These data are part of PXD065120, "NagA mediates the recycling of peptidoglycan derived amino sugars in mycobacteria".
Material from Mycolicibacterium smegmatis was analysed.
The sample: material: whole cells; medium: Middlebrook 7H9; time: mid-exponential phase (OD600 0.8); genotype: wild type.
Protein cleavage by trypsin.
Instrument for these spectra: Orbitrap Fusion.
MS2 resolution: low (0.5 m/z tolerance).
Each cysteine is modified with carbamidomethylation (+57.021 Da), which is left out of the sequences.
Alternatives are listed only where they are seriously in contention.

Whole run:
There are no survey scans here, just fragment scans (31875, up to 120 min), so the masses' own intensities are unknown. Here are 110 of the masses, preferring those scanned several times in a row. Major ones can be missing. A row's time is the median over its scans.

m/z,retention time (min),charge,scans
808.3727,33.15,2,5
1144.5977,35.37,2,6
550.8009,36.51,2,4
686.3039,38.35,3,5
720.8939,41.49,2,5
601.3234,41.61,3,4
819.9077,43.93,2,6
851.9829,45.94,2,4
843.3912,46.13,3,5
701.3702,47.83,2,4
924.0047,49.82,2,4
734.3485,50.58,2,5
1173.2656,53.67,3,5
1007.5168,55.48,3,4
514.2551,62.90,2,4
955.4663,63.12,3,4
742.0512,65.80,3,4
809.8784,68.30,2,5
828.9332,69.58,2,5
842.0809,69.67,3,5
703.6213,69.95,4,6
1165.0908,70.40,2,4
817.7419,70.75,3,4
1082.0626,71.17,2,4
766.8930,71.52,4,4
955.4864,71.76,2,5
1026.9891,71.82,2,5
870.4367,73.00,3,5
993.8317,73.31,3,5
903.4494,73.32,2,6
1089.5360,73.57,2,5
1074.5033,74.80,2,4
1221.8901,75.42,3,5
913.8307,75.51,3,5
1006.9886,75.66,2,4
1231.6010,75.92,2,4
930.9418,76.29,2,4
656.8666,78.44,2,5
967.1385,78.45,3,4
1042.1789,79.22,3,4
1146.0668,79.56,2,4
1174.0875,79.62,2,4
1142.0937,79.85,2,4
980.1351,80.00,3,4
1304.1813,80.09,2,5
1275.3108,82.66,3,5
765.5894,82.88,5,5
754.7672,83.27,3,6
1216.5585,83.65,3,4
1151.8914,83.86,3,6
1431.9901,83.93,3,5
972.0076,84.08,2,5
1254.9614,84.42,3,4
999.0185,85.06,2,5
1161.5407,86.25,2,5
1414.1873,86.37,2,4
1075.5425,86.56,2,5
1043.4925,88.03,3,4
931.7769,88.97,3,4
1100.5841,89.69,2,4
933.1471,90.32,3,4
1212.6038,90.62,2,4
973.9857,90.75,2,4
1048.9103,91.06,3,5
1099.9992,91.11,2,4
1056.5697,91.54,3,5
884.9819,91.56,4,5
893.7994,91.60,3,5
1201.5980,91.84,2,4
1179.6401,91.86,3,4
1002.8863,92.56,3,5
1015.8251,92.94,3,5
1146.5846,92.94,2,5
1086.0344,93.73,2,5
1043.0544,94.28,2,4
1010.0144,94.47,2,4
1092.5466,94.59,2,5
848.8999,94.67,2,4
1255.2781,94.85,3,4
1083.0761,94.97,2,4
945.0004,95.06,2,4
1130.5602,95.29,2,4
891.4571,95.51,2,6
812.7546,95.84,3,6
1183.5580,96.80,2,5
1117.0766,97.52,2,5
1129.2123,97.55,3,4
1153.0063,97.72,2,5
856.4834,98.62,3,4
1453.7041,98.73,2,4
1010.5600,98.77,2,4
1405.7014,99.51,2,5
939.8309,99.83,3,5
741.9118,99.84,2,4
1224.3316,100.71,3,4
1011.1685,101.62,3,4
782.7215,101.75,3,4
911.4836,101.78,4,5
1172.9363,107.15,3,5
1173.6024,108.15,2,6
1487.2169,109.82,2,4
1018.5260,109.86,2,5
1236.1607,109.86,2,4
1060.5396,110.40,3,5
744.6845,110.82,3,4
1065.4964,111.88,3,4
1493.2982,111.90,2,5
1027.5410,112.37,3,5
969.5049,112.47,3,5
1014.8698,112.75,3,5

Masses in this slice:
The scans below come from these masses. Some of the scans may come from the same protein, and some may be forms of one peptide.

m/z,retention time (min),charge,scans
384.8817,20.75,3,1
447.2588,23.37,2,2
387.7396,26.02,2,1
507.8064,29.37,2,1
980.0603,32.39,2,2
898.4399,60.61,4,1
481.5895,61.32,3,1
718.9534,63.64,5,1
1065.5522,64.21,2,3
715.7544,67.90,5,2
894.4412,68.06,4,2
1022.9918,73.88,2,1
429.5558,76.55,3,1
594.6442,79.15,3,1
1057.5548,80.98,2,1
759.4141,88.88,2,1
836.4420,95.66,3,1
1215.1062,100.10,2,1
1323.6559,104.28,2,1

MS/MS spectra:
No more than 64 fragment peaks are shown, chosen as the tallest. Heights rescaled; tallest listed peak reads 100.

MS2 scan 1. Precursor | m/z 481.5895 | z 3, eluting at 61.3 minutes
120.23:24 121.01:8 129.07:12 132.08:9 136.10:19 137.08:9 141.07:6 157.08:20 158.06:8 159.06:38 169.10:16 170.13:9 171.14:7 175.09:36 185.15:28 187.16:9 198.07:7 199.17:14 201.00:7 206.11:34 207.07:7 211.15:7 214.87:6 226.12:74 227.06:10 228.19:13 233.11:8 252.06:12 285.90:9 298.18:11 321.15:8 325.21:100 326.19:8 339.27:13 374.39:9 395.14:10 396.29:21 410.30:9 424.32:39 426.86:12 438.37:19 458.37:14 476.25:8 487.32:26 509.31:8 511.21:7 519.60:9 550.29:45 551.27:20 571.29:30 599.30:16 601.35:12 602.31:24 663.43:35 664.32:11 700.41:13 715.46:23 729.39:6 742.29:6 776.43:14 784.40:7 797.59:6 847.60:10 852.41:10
Fragment annotation: y1 (175.09) | y3 (374.39) | y4 (487.32) | y5 (602.31) | y6 (715.46) | y7 (852.41) | y7(2+) (426.86) | b2 (187.16) | y1-H2O (157.08) | b2-H2O (169.10) | immonium F (120.23) | immonium W (159.06)
Shortlist:
1) DAFAWHIDLAKR | very strong, 99%
Protein: TatD-related deoxyribonuclease (tatD, I7G7N5)

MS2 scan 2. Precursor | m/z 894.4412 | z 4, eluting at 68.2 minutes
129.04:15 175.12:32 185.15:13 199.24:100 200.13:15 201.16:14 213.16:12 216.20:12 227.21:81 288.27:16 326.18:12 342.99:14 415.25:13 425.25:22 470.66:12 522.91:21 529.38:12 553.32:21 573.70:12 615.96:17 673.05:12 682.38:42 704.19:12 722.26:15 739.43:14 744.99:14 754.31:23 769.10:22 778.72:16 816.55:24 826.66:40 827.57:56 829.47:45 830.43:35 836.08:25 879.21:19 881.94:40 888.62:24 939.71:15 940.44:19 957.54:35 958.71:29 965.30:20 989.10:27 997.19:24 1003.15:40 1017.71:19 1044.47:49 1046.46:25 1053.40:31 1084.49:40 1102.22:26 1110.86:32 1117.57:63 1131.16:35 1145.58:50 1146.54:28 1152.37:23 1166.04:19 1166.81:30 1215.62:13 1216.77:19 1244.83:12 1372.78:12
Fragment annotation: y1 (175.12) | y2 (288.27) | y3 (425.25) | y3(2+) (213.16) | y4 (553.32) | y6 (829.47) | y6(2+) (415.25) | y7 (957.54) | y8(2+) (522.91) | y9 (1145.58) | y12 (1372.78) | y26(3+) (1003.15) | b2 (227.21) | b3 (326.18) | b19(2+) (1102.22) | b20(3+) (754.31) | b21(2+) (1166.04) | b22(2+) (1215.62) | y7-NH3 (940.44) | b15-H2O(2+) (826.66) | a2 (199.24) | y5 or b6 (682.38) | y25(3+) or b26(3+) (965.30) | y8 or b18(2+) (1044.47) | y9+i (1146.54)
Shortlist:
1) ILVNELAMRPHNSGHWTMDGAVTSQFEQHLR | very strong, 99%
Protein: N5-carboxyaminoimidazole ribonucleotide synthase (purK, I7FHE6)

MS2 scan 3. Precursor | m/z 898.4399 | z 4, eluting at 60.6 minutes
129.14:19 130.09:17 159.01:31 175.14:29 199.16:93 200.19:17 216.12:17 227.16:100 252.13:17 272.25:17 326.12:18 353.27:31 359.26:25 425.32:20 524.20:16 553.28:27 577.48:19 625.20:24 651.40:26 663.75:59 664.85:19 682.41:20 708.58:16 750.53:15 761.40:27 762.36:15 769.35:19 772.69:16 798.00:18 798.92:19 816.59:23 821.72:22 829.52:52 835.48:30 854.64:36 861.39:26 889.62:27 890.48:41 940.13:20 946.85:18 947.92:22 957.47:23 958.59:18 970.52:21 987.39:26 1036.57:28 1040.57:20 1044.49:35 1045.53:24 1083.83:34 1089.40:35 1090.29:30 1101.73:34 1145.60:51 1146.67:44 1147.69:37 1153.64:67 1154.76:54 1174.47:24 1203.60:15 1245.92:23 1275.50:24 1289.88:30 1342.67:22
Against scan 2, this peptide measures about 15.99 Da heavier. Shared peaks include scan 2's b2, b3, y1, y3, y4, y6, y7 and y9. Shifted by that mass, divided by the ion's charge: that scan's b21(2+) to 1174.47.
Fragment annotation: y1 (175.14) | y3 (425.32) | y4 (553.28) | y6 (829.52) | y7 (957.47) | y8 (1044.49) | y9 (1145.60) | y24(3+) (946.85) | y28(3+) (1089.40) | b2 (227.16) | b3 (326.12) | b9 (1040.57) | b15(2+) (835.48) | b21(2+) (1174.47) | a2 (199.16) | y5 or b6 (682.41) | immonium W (159.01) | y7+i (958.59) | y8+i (1045.53) | y9+i (1146.67)
Shortlist:
1) ILVNELAMRPHNSGHWTM(+15.99)DGAVTSQFEQHLR | strong, 95%
Protein: N5-carboxyaminoimidazole ribonucleotide synthase (purK, I7FHE6)

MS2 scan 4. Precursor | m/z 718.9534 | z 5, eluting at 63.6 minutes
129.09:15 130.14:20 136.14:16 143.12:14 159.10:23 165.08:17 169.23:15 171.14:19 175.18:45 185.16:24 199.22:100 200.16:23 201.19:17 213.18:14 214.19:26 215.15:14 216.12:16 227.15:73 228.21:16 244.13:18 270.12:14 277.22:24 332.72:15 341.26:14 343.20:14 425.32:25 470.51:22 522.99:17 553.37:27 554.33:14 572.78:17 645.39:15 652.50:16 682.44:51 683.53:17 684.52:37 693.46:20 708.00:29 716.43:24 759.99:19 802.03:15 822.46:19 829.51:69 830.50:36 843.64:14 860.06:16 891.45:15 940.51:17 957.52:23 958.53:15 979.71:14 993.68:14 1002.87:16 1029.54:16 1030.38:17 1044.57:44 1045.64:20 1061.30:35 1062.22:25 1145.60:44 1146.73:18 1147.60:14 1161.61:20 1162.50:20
The same neutral mass as scan 3, at another charge, but 3 min later. A modification may sit on another residue here, which would move the fragments between the two sites. Shared peaks include scan 3's b2, y1, y3, y4, y6, y7, y8 and y9.
Fragment annotation: y1 (175.18) | y3 (425.32) | y3(2+) (213.18) | y4 (553.37) | y4(2+) (277.22) | y6 (829.51) | y7 (957.52) | y8 (1044.57) | y8(2+) (522.99) | y9 (1145.60) | b2 (227.15) | b15(2+) (843.64) | y7-NH3 (940.51) | a2 (199.22) | y5 or b6 (682.44) | immonium W (159.10) | y6+i (830.50) | y7+i (958.53) | y8+i (1045.64) | y9+i (1146.73)
Shortlist:
1) ILVNELAM(+15.99)RPHNSGHWTMDGAVTSQFEQHLR | moderate, 65%
2) ILVNELAMRPHNSGHWTM(+15.99)DGAVTSQFEQHLR | very weak, 20%
Protein: N5-carboxyaminoimidazole ribonucleotide synthase (purK, I7FHE6)

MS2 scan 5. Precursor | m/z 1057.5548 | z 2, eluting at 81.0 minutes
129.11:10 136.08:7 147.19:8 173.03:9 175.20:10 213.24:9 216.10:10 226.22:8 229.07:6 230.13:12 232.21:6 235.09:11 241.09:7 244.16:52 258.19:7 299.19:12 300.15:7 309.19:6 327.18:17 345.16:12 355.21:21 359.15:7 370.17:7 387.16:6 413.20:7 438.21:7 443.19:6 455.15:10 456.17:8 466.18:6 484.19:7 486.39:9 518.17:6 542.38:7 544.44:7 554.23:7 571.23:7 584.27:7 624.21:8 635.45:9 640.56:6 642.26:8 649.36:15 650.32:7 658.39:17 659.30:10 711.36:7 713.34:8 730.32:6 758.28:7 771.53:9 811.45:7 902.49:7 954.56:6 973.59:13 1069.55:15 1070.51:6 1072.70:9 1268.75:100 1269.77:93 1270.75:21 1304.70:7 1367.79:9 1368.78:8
Fragment annotation: y1 (175.20) | y3 (359.15) | y5 (544.44) | y7 (658.39) | y8 (771.53) | y9 (902.49) | y10 (973.59) | y11 (1072.70) | y13 (1268.75) | y14 (1367.79) | y6-NH3 (584.27) | b4-H2O (370.17) | b5-H2O (484.19) | b6-H2O (571.23) | b8-NH3 (730.32) | y13+i (1269.77) | y14+i (1368.78)
Shortlist:
1) ASQTNSSAVPVVAMIGGGQLAR | strong, 90%
Protein: N5-carboxyaminoimidazole ribonucleotide synthase (purK, I7FHE6)

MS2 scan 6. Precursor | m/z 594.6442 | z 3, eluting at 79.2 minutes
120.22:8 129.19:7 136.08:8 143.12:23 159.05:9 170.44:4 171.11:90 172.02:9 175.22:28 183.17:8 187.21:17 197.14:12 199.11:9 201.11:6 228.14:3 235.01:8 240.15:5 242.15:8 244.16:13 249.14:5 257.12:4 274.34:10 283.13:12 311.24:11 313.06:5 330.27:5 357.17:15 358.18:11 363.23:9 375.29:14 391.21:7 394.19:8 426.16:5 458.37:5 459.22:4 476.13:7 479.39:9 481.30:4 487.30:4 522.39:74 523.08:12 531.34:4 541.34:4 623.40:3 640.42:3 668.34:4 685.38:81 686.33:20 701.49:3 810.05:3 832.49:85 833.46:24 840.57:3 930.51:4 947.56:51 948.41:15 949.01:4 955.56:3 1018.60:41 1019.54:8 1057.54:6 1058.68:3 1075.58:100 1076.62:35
Fragment annotation: y1 (175.22) | y3 (375.29) | y7 (840.57) | y8 (955.56) | y12(2+) (685.38) | b2 (199.11) | a2 (171.11) | y3-H2O or y9(3+) (357.17) | immonium W (159.05)
Shortlist:
1) VVTIADDLDAAHWVTR | strong, 85%
Protein: TatD-related deoxyribonuclease (tatD, I7G7N5)

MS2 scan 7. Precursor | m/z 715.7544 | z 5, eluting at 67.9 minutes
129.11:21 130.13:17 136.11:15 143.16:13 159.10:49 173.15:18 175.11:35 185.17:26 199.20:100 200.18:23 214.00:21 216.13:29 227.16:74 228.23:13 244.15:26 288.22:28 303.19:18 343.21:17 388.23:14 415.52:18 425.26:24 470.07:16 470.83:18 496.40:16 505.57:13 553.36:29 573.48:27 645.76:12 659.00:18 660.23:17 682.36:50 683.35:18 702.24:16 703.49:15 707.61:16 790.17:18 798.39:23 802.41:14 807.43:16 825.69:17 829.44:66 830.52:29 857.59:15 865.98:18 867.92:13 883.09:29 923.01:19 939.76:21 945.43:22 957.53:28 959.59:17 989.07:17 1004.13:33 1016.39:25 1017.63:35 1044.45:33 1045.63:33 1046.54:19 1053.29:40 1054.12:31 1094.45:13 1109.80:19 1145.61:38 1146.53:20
The same neutral mass as scan 2, at another charge and at about the same time. Shared peaks include that scan's b2, y1, y2, y3, y4, y6, y7 and y9.
Fragment annotation: y1 (175.11) | y2 (288.22) | y3 (425.26) | y4 (553.36) | y5 (682.36) | y6 (829.44) | y7 (957.53) | y9 (1145.61) | y9(2+) (573.48) | b2 (227.16) | a2 (199.20) | y8 or b18(2+) (1044.45) | immonium W (159.10) | y5+i (683.35) | y6+i (830.52) | y9+i (1146.53)
Shortlist:
1) ILVNELAMRPHNSGHWTMDGAVTSQFEQHLR | strong, 90%
Protein: N5-carboxyaminoimidazole ribonucleotide synthase (purK, I7FHE6)

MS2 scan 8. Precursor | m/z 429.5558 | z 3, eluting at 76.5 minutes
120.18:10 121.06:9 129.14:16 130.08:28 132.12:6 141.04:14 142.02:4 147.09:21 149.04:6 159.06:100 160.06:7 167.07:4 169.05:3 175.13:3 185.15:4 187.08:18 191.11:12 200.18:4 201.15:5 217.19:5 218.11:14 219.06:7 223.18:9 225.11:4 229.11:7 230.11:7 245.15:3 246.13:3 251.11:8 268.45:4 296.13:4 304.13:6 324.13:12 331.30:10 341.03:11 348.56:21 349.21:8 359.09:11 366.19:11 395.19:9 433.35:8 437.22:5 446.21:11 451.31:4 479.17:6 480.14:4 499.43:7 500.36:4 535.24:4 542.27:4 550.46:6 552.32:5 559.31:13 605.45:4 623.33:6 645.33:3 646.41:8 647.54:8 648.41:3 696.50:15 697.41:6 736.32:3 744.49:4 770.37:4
Relative to scan 1, this peptide measures about 156.10 Da lighter. Shared peaks include that scan's b2. Moved by the same mass: scan 1's y3 to 218.11 (y2 here), y4 to 331.30 (y3 here), y5 to 446.21 (y4 here), y6 to 559.31 (y5 here), y7 to 696.50 (y6 here).
Fragment annotation: y1 (147.09) | y2 (218.11) | y3 (331.30) | y4 (446.21) | y5 (559.31) | y6 (696.50) | y6(2+) (348.56) | b2 (187.08) | b5(2+) (296.13) | b9(2+) (535.24) | y1-H2O (129.14) | y1-NH3 (130.08) | y2-NH3 (201.15) | b2-H2O (169.05) | immonium F (120.18) | immonium W (159.06) | y6+i (697.41)
Shortlist:
1) DAFAWHIDLAK | very strong, 99%
Protein: TatD-related deoxyribonuclease (tatD, I7G7N5)

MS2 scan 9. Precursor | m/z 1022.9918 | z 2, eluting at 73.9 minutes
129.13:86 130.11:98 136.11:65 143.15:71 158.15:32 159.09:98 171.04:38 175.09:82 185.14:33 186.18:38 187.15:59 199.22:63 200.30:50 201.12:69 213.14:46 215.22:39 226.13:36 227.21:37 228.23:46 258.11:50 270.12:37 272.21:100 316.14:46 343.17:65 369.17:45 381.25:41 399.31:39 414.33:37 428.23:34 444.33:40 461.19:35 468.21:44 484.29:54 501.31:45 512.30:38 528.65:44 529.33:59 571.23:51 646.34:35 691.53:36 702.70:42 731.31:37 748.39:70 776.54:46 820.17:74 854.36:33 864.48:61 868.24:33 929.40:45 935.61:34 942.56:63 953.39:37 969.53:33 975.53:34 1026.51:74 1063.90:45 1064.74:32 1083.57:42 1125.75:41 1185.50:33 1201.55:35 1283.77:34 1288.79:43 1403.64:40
Fragment annotation: y3 (381.25) | y6 (748.39) | y8 (1026.51) | y9 (1125.75) | y10 (1288.79) | y11 (1403.64) | b2 (143.15) | b3 (272.21) | b4 (343.17) | b5 (529.33) | y1-H2O (129.13) | immonium Y (136.11) | immonium W (159.09)
Shortlist:
1) AAEAWIDYVYDRPNYAK | very strong, 99%
Protein: ABC transporter solute-binding protein (MSMEI_3196, I7GAV7)

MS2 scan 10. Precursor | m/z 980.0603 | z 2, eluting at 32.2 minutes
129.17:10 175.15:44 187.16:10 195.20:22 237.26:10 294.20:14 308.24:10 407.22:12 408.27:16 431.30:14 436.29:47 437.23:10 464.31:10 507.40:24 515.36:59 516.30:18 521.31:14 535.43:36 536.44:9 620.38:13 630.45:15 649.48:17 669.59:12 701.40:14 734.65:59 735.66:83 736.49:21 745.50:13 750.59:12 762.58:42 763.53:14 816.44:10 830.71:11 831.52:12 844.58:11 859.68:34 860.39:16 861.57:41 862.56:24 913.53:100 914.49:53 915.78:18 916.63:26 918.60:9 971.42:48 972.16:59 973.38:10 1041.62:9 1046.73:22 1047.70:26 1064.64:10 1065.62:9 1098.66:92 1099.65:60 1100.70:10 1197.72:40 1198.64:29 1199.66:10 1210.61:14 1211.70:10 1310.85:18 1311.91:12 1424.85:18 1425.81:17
Fragment annotation: y1 (175.15) | y5 (515.36) | y6 (630.45) | y8 (816.44) | y9 (913.53) | y10 (1041.62) | y10(2+) (521.31) | y11 (1098.66) | y12 (1197.72) | y13 (1310.85) | y14 (1424.85) | y17(2+) (859.68) | b4 (436.29) | b5 (535.43) | b6 (649.48) | b8 (861.57) | b9 (918.60) | b10 (1046.73) | b7-NH3 (745.50) | b8-NH3 (844.58) | a4 (408.27) | a5 (507.40) | b7 or y15(2+) (762.58) | parent-H2O(2+) (971.42) | b4+i (437.23) | y5+i (516.30) | b5+i (536.44) | b8+i (862.56) | y9+i (914.49) | y11+i (1099.65) | y12+i (1198.64) | y13+i (1311.91) | y14+i (1425.81)
Shortlist:
1) KLGHVNLVGKPGEDVAAVR | very strong, 99%
Protein: N5-carboxyaminoimidazole ribonucleotide synthase (purK, I7FHE6)

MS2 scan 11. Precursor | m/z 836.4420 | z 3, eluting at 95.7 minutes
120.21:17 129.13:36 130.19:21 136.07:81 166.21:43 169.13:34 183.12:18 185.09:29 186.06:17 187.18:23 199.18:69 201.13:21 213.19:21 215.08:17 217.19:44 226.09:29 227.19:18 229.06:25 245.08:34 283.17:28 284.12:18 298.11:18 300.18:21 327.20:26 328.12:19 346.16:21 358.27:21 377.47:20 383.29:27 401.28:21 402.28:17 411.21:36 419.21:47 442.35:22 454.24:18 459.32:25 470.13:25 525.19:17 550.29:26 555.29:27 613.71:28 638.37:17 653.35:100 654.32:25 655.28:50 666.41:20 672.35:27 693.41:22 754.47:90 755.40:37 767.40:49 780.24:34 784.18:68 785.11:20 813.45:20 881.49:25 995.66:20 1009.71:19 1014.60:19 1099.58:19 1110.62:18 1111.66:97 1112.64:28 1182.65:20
Fragment annotation: y3 (419.21) | y5 (653.35) | y5(2+) (327.20) | y6 (754.47) | y8 (1014.60) | y9 (1111.66) | y10 (1182.65) | b8 (881.49) | y3-H2O (401.28) | a2 (199.18) | immonium F (120.21) | y5+i (654.32) | y6+i (755.40) | y9+i (1112.64)
Shortlist:
1) LIPQGQMLVETDAPFLTPHPFR | strong, 90%
Protein: TatD-related deoxyribonuclease (tatD, I7G7N5)

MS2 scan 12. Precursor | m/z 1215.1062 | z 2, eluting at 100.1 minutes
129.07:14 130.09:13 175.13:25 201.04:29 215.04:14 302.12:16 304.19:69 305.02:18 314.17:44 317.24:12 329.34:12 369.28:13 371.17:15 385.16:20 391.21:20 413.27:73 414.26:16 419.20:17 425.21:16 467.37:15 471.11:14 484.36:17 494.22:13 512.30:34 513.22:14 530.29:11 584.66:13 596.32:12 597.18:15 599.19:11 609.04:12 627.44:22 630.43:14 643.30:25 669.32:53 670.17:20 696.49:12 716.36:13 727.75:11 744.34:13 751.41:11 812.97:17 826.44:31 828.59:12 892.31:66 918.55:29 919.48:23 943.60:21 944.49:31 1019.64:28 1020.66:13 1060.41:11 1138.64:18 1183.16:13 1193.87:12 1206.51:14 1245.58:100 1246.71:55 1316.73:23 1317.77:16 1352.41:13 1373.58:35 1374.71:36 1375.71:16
Fragment annotation: y1 (175.13) | y2 (304.19) | y3 (419.20) | y8 (918.55) | y9 (1019.64) | y11 (1245.58) | y12 (1316.73) | y13 (1373.58) | b2 (201.04) | b3 (314.17) | b4 (413.27) | b5 (512.30) | b6 (643.30) | b9 (943.60) | b5-H2O (494.22) | b8-H2O (826.44) | a4 (385.16) | a5 (484.36) | b4+i (414.26) | b5+i (513.22) | y9+i (1020.66) | y11+i (1246.71) | y12+i (1317.77) | y13+i (1374.71)
Shortlist:
1) AEIVVMSNVLGAPETPAMSLDER | very strong, 99%
Protein: N5-carboxyaminoimidazole ribonucleotide synthase (purK, I7FHE6)

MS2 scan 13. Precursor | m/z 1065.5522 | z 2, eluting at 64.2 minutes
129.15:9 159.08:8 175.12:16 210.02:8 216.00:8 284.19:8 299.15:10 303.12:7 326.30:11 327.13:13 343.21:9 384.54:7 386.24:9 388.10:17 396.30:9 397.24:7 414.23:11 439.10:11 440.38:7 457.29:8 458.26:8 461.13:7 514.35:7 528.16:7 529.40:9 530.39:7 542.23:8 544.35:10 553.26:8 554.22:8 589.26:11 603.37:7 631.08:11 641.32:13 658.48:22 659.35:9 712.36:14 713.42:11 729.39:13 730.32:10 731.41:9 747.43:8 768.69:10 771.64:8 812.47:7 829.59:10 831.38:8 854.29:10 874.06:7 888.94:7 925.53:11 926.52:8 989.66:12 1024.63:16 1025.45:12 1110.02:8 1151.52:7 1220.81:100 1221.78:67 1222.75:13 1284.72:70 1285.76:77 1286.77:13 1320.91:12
Relative to scan 5, this peptide measures about 15.99 Da heavier. Recurring here: scan 5's y1, y5 and y7. Shifted by that mass: scan 5's y10 to 989.66, y13 to 1284.72.
Fragment annotation: y1 (175.12) | y5 (544.35) | y7 (658.48) | y10 (989.66) | y13 (1284.72) | b2 (159.08) | b4 (388.10) | b6 (589.26) | b8 (747.43) | y7-NH3 (641.32) | b8-H2O (729.39) | b10-H2O (925.53)
Shortlist:
1) ASQTNSSAVPVVAM(+15.99)IGGGQLAR | strong, 90%
Protein: N5-carboxyaminoimidazole ribonucleotide synthase (purK, I7FHE6)

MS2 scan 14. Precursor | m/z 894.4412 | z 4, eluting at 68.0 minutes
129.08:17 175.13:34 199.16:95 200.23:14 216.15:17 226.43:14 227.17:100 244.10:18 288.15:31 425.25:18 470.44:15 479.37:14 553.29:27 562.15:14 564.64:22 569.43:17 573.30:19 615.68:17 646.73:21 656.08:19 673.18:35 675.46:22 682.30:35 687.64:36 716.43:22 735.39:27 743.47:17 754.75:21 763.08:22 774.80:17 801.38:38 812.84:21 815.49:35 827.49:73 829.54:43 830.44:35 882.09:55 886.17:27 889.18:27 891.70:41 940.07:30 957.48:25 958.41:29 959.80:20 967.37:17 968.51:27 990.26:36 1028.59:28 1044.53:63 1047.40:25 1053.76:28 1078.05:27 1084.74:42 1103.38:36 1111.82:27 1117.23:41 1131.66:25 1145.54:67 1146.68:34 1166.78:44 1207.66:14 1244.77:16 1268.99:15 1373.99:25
The same precursor as scan 2 and at about the same time. Recurring here: scan 2's b2, y1, y2, y3, y4, y6, y7 and y9.
Fragment annotation: y1 (175.13) | y2 (288.15) | y3 (425.25) | y4 (553.29) | y5 (682.30) | y6 (829.54) | y7 (957.48) | y7(2+) (479.37) | y8 (1044.53) | y9 (1145.54) | y9(2+) (573.30) | y10 (1244.77) | y29(3+) (1117.23) | b2 (227.17) | b25(2+) (1373.99) | a2 (199.16) | b10(2+) or b5 (569.43) | y9+i (1146.68)
Shortlist:
1) ILVNELAMRPHNSGHWTMDGAVTSQFEQHLR | strong, 90%
Protein: N5-carboxyaminoimidazole ribonucleotide synthase (purK, I7FHE6)

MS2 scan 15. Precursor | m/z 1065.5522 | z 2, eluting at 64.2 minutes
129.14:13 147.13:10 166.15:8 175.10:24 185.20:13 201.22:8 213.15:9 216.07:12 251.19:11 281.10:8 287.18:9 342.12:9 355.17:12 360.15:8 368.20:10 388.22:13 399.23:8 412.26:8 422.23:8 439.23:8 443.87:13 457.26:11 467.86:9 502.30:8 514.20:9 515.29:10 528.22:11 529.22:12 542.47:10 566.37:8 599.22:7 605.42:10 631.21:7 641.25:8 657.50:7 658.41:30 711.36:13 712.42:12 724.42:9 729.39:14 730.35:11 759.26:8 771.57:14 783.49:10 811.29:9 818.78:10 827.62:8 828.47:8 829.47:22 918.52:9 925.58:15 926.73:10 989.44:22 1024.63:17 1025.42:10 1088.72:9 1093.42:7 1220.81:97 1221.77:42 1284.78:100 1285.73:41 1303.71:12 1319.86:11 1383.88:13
Same precursor as scan 13 and at about the same time. Recurring here: scan 13's b4, y1, y7, y10 and y13.
Fragment annotation: y1 (175.10) | y7 (658.41) | y8 (771.57) | y9 (918.52) | y10 (989.44) | y11 (1088.72) | y13 (1284.78) | y14 (1383.88) | b3 (287.18) | b4 (388.22) | b5 (502.30) | b8-H2O (729.39) | b9-H2O (828.47) | b9-NH3 (829.47) | b10-H2O (925.58) | b11-H2O (1024.63) | a4 (360.15) | b10-H2O+i (926.73) | y13+i (1285.73)
Shortlist:
1) ASQTNSSAVPVVAM(+15.99)IGGGQLAR | very strong, 99%
Protein: N5-carboxyaminoimidazole ribonucleotide synthase (purK, I7FHE6)

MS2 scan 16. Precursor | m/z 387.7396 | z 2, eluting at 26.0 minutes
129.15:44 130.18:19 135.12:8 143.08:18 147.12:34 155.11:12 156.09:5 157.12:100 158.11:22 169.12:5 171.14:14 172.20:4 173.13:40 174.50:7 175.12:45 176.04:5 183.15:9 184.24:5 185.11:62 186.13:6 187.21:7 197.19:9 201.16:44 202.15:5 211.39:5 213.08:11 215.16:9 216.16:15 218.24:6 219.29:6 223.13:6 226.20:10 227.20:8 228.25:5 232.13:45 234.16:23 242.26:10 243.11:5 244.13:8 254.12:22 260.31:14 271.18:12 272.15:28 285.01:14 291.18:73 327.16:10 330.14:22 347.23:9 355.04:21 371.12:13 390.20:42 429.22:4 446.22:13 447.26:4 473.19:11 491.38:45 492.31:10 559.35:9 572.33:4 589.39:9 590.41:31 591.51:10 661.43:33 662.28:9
Fragment annotation: y1 (147.12) | y2 (234.16) | y3 (291.18) | y4 (390.20) | y5 (491.38) | y6 (590.41) | y7 (661.43) | b2 (185.11) | y1-H2O (129.15) | y2-H2O (216.16) | y6-H2O (572.33) | a2 (157.12) | y5+i (492.31) | y6+i (591.51) | y7+i (662.28)
Shortlist:
1) IAVTVGSK | very strong, 99%
Protein: Uncharacterized protein (MSMEI_5618, I7GFQ3)

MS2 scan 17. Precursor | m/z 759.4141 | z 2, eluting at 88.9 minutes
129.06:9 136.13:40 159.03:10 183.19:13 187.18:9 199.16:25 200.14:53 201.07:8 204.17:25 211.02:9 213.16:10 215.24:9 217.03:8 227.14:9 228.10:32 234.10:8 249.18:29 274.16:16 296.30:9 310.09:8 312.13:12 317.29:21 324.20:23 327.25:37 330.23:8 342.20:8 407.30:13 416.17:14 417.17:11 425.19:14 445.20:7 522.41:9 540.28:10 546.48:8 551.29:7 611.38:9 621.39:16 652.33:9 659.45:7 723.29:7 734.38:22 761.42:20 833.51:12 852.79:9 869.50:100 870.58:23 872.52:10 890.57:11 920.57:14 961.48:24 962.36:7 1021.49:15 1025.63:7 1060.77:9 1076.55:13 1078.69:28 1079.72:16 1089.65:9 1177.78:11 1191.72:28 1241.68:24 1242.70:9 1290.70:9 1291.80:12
Fragment annotation: y4 (546.48) | y5 (659.45) | y7 (869.50) | y9 (1025.63) | y11 (1241.68) | y3-NH3 (416.17) | a2 (249.18) | y11(2+) or a6 (621.39) | y7+i (870.58) | y11+i (1242.70)
Shortlist:
1) YLTDGVPILIEER | strong, 90%
Protein: N5-carboxyaminoimidazole ribonucleotide synthase (purK, I7FHE6)

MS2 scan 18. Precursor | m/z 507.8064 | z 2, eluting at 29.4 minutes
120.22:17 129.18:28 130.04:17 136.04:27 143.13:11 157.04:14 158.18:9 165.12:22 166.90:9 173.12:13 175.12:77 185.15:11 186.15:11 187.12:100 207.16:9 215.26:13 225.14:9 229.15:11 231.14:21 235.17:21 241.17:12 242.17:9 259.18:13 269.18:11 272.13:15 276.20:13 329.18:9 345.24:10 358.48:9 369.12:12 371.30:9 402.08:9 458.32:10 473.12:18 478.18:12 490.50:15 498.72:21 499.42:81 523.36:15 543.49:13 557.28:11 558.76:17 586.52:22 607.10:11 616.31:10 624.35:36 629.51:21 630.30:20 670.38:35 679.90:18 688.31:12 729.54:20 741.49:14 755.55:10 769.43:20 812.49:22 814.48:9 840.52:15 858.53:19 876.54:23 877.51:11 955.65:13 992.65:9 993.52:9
Fragment annotation: y1 (175.12) | y3 (345.24) | y4 (458.32) | y6 (616.31) | y7 (729.54) | y8 (858.53) | b5 (557.28) | b6 (670.38) | b7 (769.43) | b8 (840.52) | y2-NH3 (229.15) | b2-NH3 (269.18) | a1 (129.18) | a3 (371.30) | parent-H2O(2+) (498.72)
Shortlist:
1) RELSALVAR | very strong, 99%
Protein: N5-carboxyaminoimidazole ribonucleotide synthase (purK, I7FHE6)

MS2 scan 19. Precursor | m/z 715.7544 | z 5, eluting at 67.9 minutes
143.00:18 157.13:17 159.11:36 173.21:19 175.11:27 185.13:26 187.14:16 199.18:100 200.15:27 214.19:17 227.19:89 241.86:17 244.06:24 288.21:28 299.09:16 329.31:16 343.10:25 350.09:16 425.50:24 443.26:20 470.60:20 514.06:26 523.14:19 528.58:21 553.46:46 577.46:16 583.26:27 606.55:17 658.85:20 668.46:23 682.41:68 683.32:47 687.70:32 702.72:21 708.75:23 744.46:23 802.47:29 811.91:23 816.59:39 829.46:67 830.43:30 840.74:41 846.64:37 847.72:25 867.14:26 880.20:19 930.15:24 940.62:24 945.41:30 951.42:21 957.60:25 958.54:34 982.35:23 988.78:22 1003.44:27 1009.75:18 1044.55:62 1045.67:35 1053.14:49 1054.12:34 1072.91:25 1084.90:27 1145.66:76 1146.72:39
The same precursor as scan 7 and at about the same time. The peaks in common include scan 7's b2, y1, y2, y4, y6, y7 and y9.
Fragment annotation: y1 (175.11) | y2 (288.21) | y4 (553.46) | y6 (829.46) | y7 (957.60) | y8 (1044.55) | y9 (1145.66) | y13(2+) (744.46) | b2 (227.19) | y1-H2O (157.13) | a2 (199.18) | y5 or b6 (682.41) | immonium W (159.11) | y6+i (830.43) | y8+i (1045.67) | y9+i (1146.72)
Shortlist:
1) ILVNELAMRPHNSGHWTMDGAVTSQFEQHLR | strong, 90%
Protein: N5-carboxyaminoimidazole ribonucleotide synthase (purK, I7FHE6)

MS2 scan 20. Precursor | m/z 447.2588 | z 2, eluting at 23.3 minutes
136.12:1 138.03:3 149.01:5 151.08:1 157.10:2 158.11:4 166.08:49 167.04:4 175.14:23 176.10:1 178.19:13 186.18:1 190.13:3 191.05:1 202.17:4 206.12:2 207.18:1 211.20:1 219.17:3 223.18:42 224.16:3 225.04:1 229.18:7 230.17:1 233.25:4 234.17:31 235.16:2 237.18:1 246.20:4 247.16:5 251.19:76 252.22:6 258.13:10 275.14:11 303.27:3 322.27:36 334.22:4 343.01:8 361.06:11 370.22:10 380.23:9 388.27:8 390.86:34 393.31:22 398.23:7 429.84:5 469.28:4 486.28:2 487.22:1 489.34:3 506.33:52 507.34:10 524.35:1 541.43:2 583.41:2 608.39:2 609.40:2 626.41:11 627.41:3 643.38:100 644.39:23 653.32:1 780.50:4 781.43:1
Fragment annotation: y1 (175.14) | y2 (246.20) | y3 (393.31) | y4 (506.33) | y5 (643.38) | y5(2+) (322.27) | y6 (780.50) | y6(2+) (390.86) | b2 (251.19) | b3 (388.27) | y1-NH3 (158.11) | y2-NH3 (229.18) | y4-NH3 (489.34) | y5-NH3 (626.41) | b2-H2O (233.25) | b3-H2O (370.22) | a2 (223.18) | y4+i (507.34) | y5-NH3+i (627.41) | y5+i (644.39) | y6+i (781.43)
Shortlist:
1) IHHLFAR | very strong, 99%
Protein: N5-carboxyaminoimidazole ribonucleotide synthase (purK, I7FHE6)

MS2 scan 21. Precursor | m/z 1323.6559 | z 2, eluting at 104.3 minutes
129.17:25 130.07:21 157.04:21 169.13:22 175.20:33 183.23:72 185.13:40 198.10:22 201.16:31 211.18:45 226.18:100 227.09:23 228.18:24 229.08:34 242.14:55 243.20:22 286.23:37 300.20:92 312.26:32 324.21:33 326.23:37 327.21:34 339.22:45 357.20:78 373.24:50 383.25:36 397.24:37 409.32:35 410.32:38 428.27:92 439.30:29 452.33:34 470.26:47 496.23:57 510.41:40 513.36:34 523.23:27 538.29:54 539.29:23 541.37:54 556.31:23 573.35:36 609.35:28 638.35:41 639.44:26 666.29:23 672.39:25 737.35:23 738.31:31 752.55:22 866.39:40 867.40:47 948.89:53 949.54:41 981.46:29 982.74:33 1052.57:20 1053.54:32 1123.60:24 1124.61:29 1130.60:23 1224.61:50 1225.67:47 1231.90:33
Fragment annotation: y1 (175.20) | y3 (409.32) | y4 (538.29) | y5 (666.29) | y6 (737.35) | y7 (866.39) | y8 (981.46) | y9 (1052.57) | y11 (1224.61) | y19(2+) (1053.54) | y23(2+) (1231.90) | b2 (185.13) | b3 (300.20) | b5 (470.26) | b6 (541.37) | b7 (638.35) | b5-H2O (452.33) | b6-H2O (523.23) | a6 (513.36) | y1-H2O or a2 (157.04) | b11 or y10 (1123.60) | y4+i (539.29) | y11+i (1225.67)
Shortlist:
1) LADLGAPIPQFAEVTAADEAQEFSR | very strong, 99%
Protein: N5-carboxyaminoimidazole ribonucleotide synthase (purK, I7FHE6)

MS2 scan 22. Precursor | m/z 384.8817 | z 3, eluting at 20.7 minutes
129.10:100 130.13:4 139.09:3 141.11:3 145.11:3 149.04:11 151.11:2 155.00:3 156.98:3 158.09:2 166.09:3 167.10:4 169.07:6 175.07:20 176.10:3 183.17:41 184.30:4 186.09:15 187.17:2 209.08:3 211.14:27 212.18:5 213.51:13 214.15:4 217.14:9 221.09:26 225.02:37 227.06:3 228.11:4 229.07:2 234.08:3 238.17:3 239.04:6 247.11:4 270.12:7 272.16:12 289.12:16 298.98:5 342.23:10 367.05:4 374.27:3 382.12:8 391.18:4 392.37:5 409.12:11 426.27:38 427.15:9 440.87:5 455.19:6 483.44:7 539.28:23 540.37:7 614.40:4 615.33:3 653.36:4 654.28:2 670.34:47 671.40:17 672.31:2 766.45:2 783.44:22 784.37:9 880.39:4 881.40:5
Fragment annotation: y1 (175.07) | y2 (289.12) | y3 (426.27) | y3(2+) (213.51) | y4 (539.28) | y5 (670.34) | y6 (783.44) | y6(2+) (392.37) | y7 (880.39) | y7(2+) (440.87) | b4(2+) (186.09) | b6 (614.40) | y2-NH3 (272.16) | y3-NH3 (409.12) | a4 (342.23) | y3+i (427.15) | y4+i (540.37) | y5+i (671.40) | y6+i (784.37)
Shortlist:
1) SGKPLMIHNR | very strong, 99%
Protein: TatD-related deoxyribonuclease (tatD, I7G7N5)

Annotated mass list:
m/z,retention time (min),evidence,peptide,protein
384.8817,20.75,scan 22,SGKPLMIHNR,tatD
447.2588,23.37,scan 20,IHHLFAR,purK
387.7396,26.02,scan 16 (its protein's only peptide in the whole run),IAVTVGSK,Uncharacterized protein (I7GFQ3) (rests on one peptide)
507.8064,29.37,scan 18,RELSALVAR,purK
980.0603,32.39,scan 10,KLGHVNLVGKPGEDVAAVR,purK
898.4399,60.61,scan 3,ILVNELAMRPHNSGHWTM(+15.99)DGAVTSQFEQHLR,purK
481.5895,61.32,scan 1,DAFAWHIDLAKR,tatD
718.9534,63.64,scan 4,ILVNELAM(+15.99)RPHNSGHWTMDGAVTSQFEQHLR (site uncertain),purK
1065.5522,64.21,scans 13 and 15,ASQTNSSAVPVVAM(+15.99)IGGGQLAR,purK
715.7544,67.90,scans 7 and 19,ILVNELAMRPHNSGHWTMDGAVTSQFEQHLR,purK
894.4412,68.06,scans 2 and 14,ILVNELAMRPHNSGHWTMDGAVTSQFEQHLR,purK
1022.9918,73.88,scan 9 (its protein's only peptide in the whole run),AAEAWIDYVYDRPNYAK,ABC transporter solute-binding protein (I7GAV7) (rests on one peptide)
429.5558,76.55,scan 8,DAFAWHIDLAK,tatD
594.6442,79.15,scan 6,VVTIADDLDAAHWVTR,tatD
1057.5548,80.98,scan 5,ASQTNSSAVPVVAMIGGGQLAR,purK
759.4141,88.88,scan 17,YLTDGVPILIEER,purK
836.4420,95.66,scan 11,LIPQGQMLVETDAPFLTPHPFR,tatD
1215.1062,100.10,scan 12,AEIVVMSNVLGAPETPAMSLDER,purK
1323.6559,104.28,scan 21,LADLGAPIPQFAEVTAADEAQEFSR,purK

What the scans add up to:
- Scans 1, 6, 8, 11 and 22: 5 peptides of TatD-related deoxyribonuclease (tatD, I7G7N5). These scans cover residues 53-68, 134-155 and 216-237 of its 284 residues.
- Scans 2, 3, 4, 5, 7, 10, 12, 13, 14, 15, 17, 18, 19, 20 and 21: 8 peptides of N5-carboxyaminoimidazole ribonucleotide synthase (purK, I7FHE6). These scans cover residues 7-28, 122-146, 182-194, 199-207, 275-305, 319-348 and 366-384 of its 411 residues.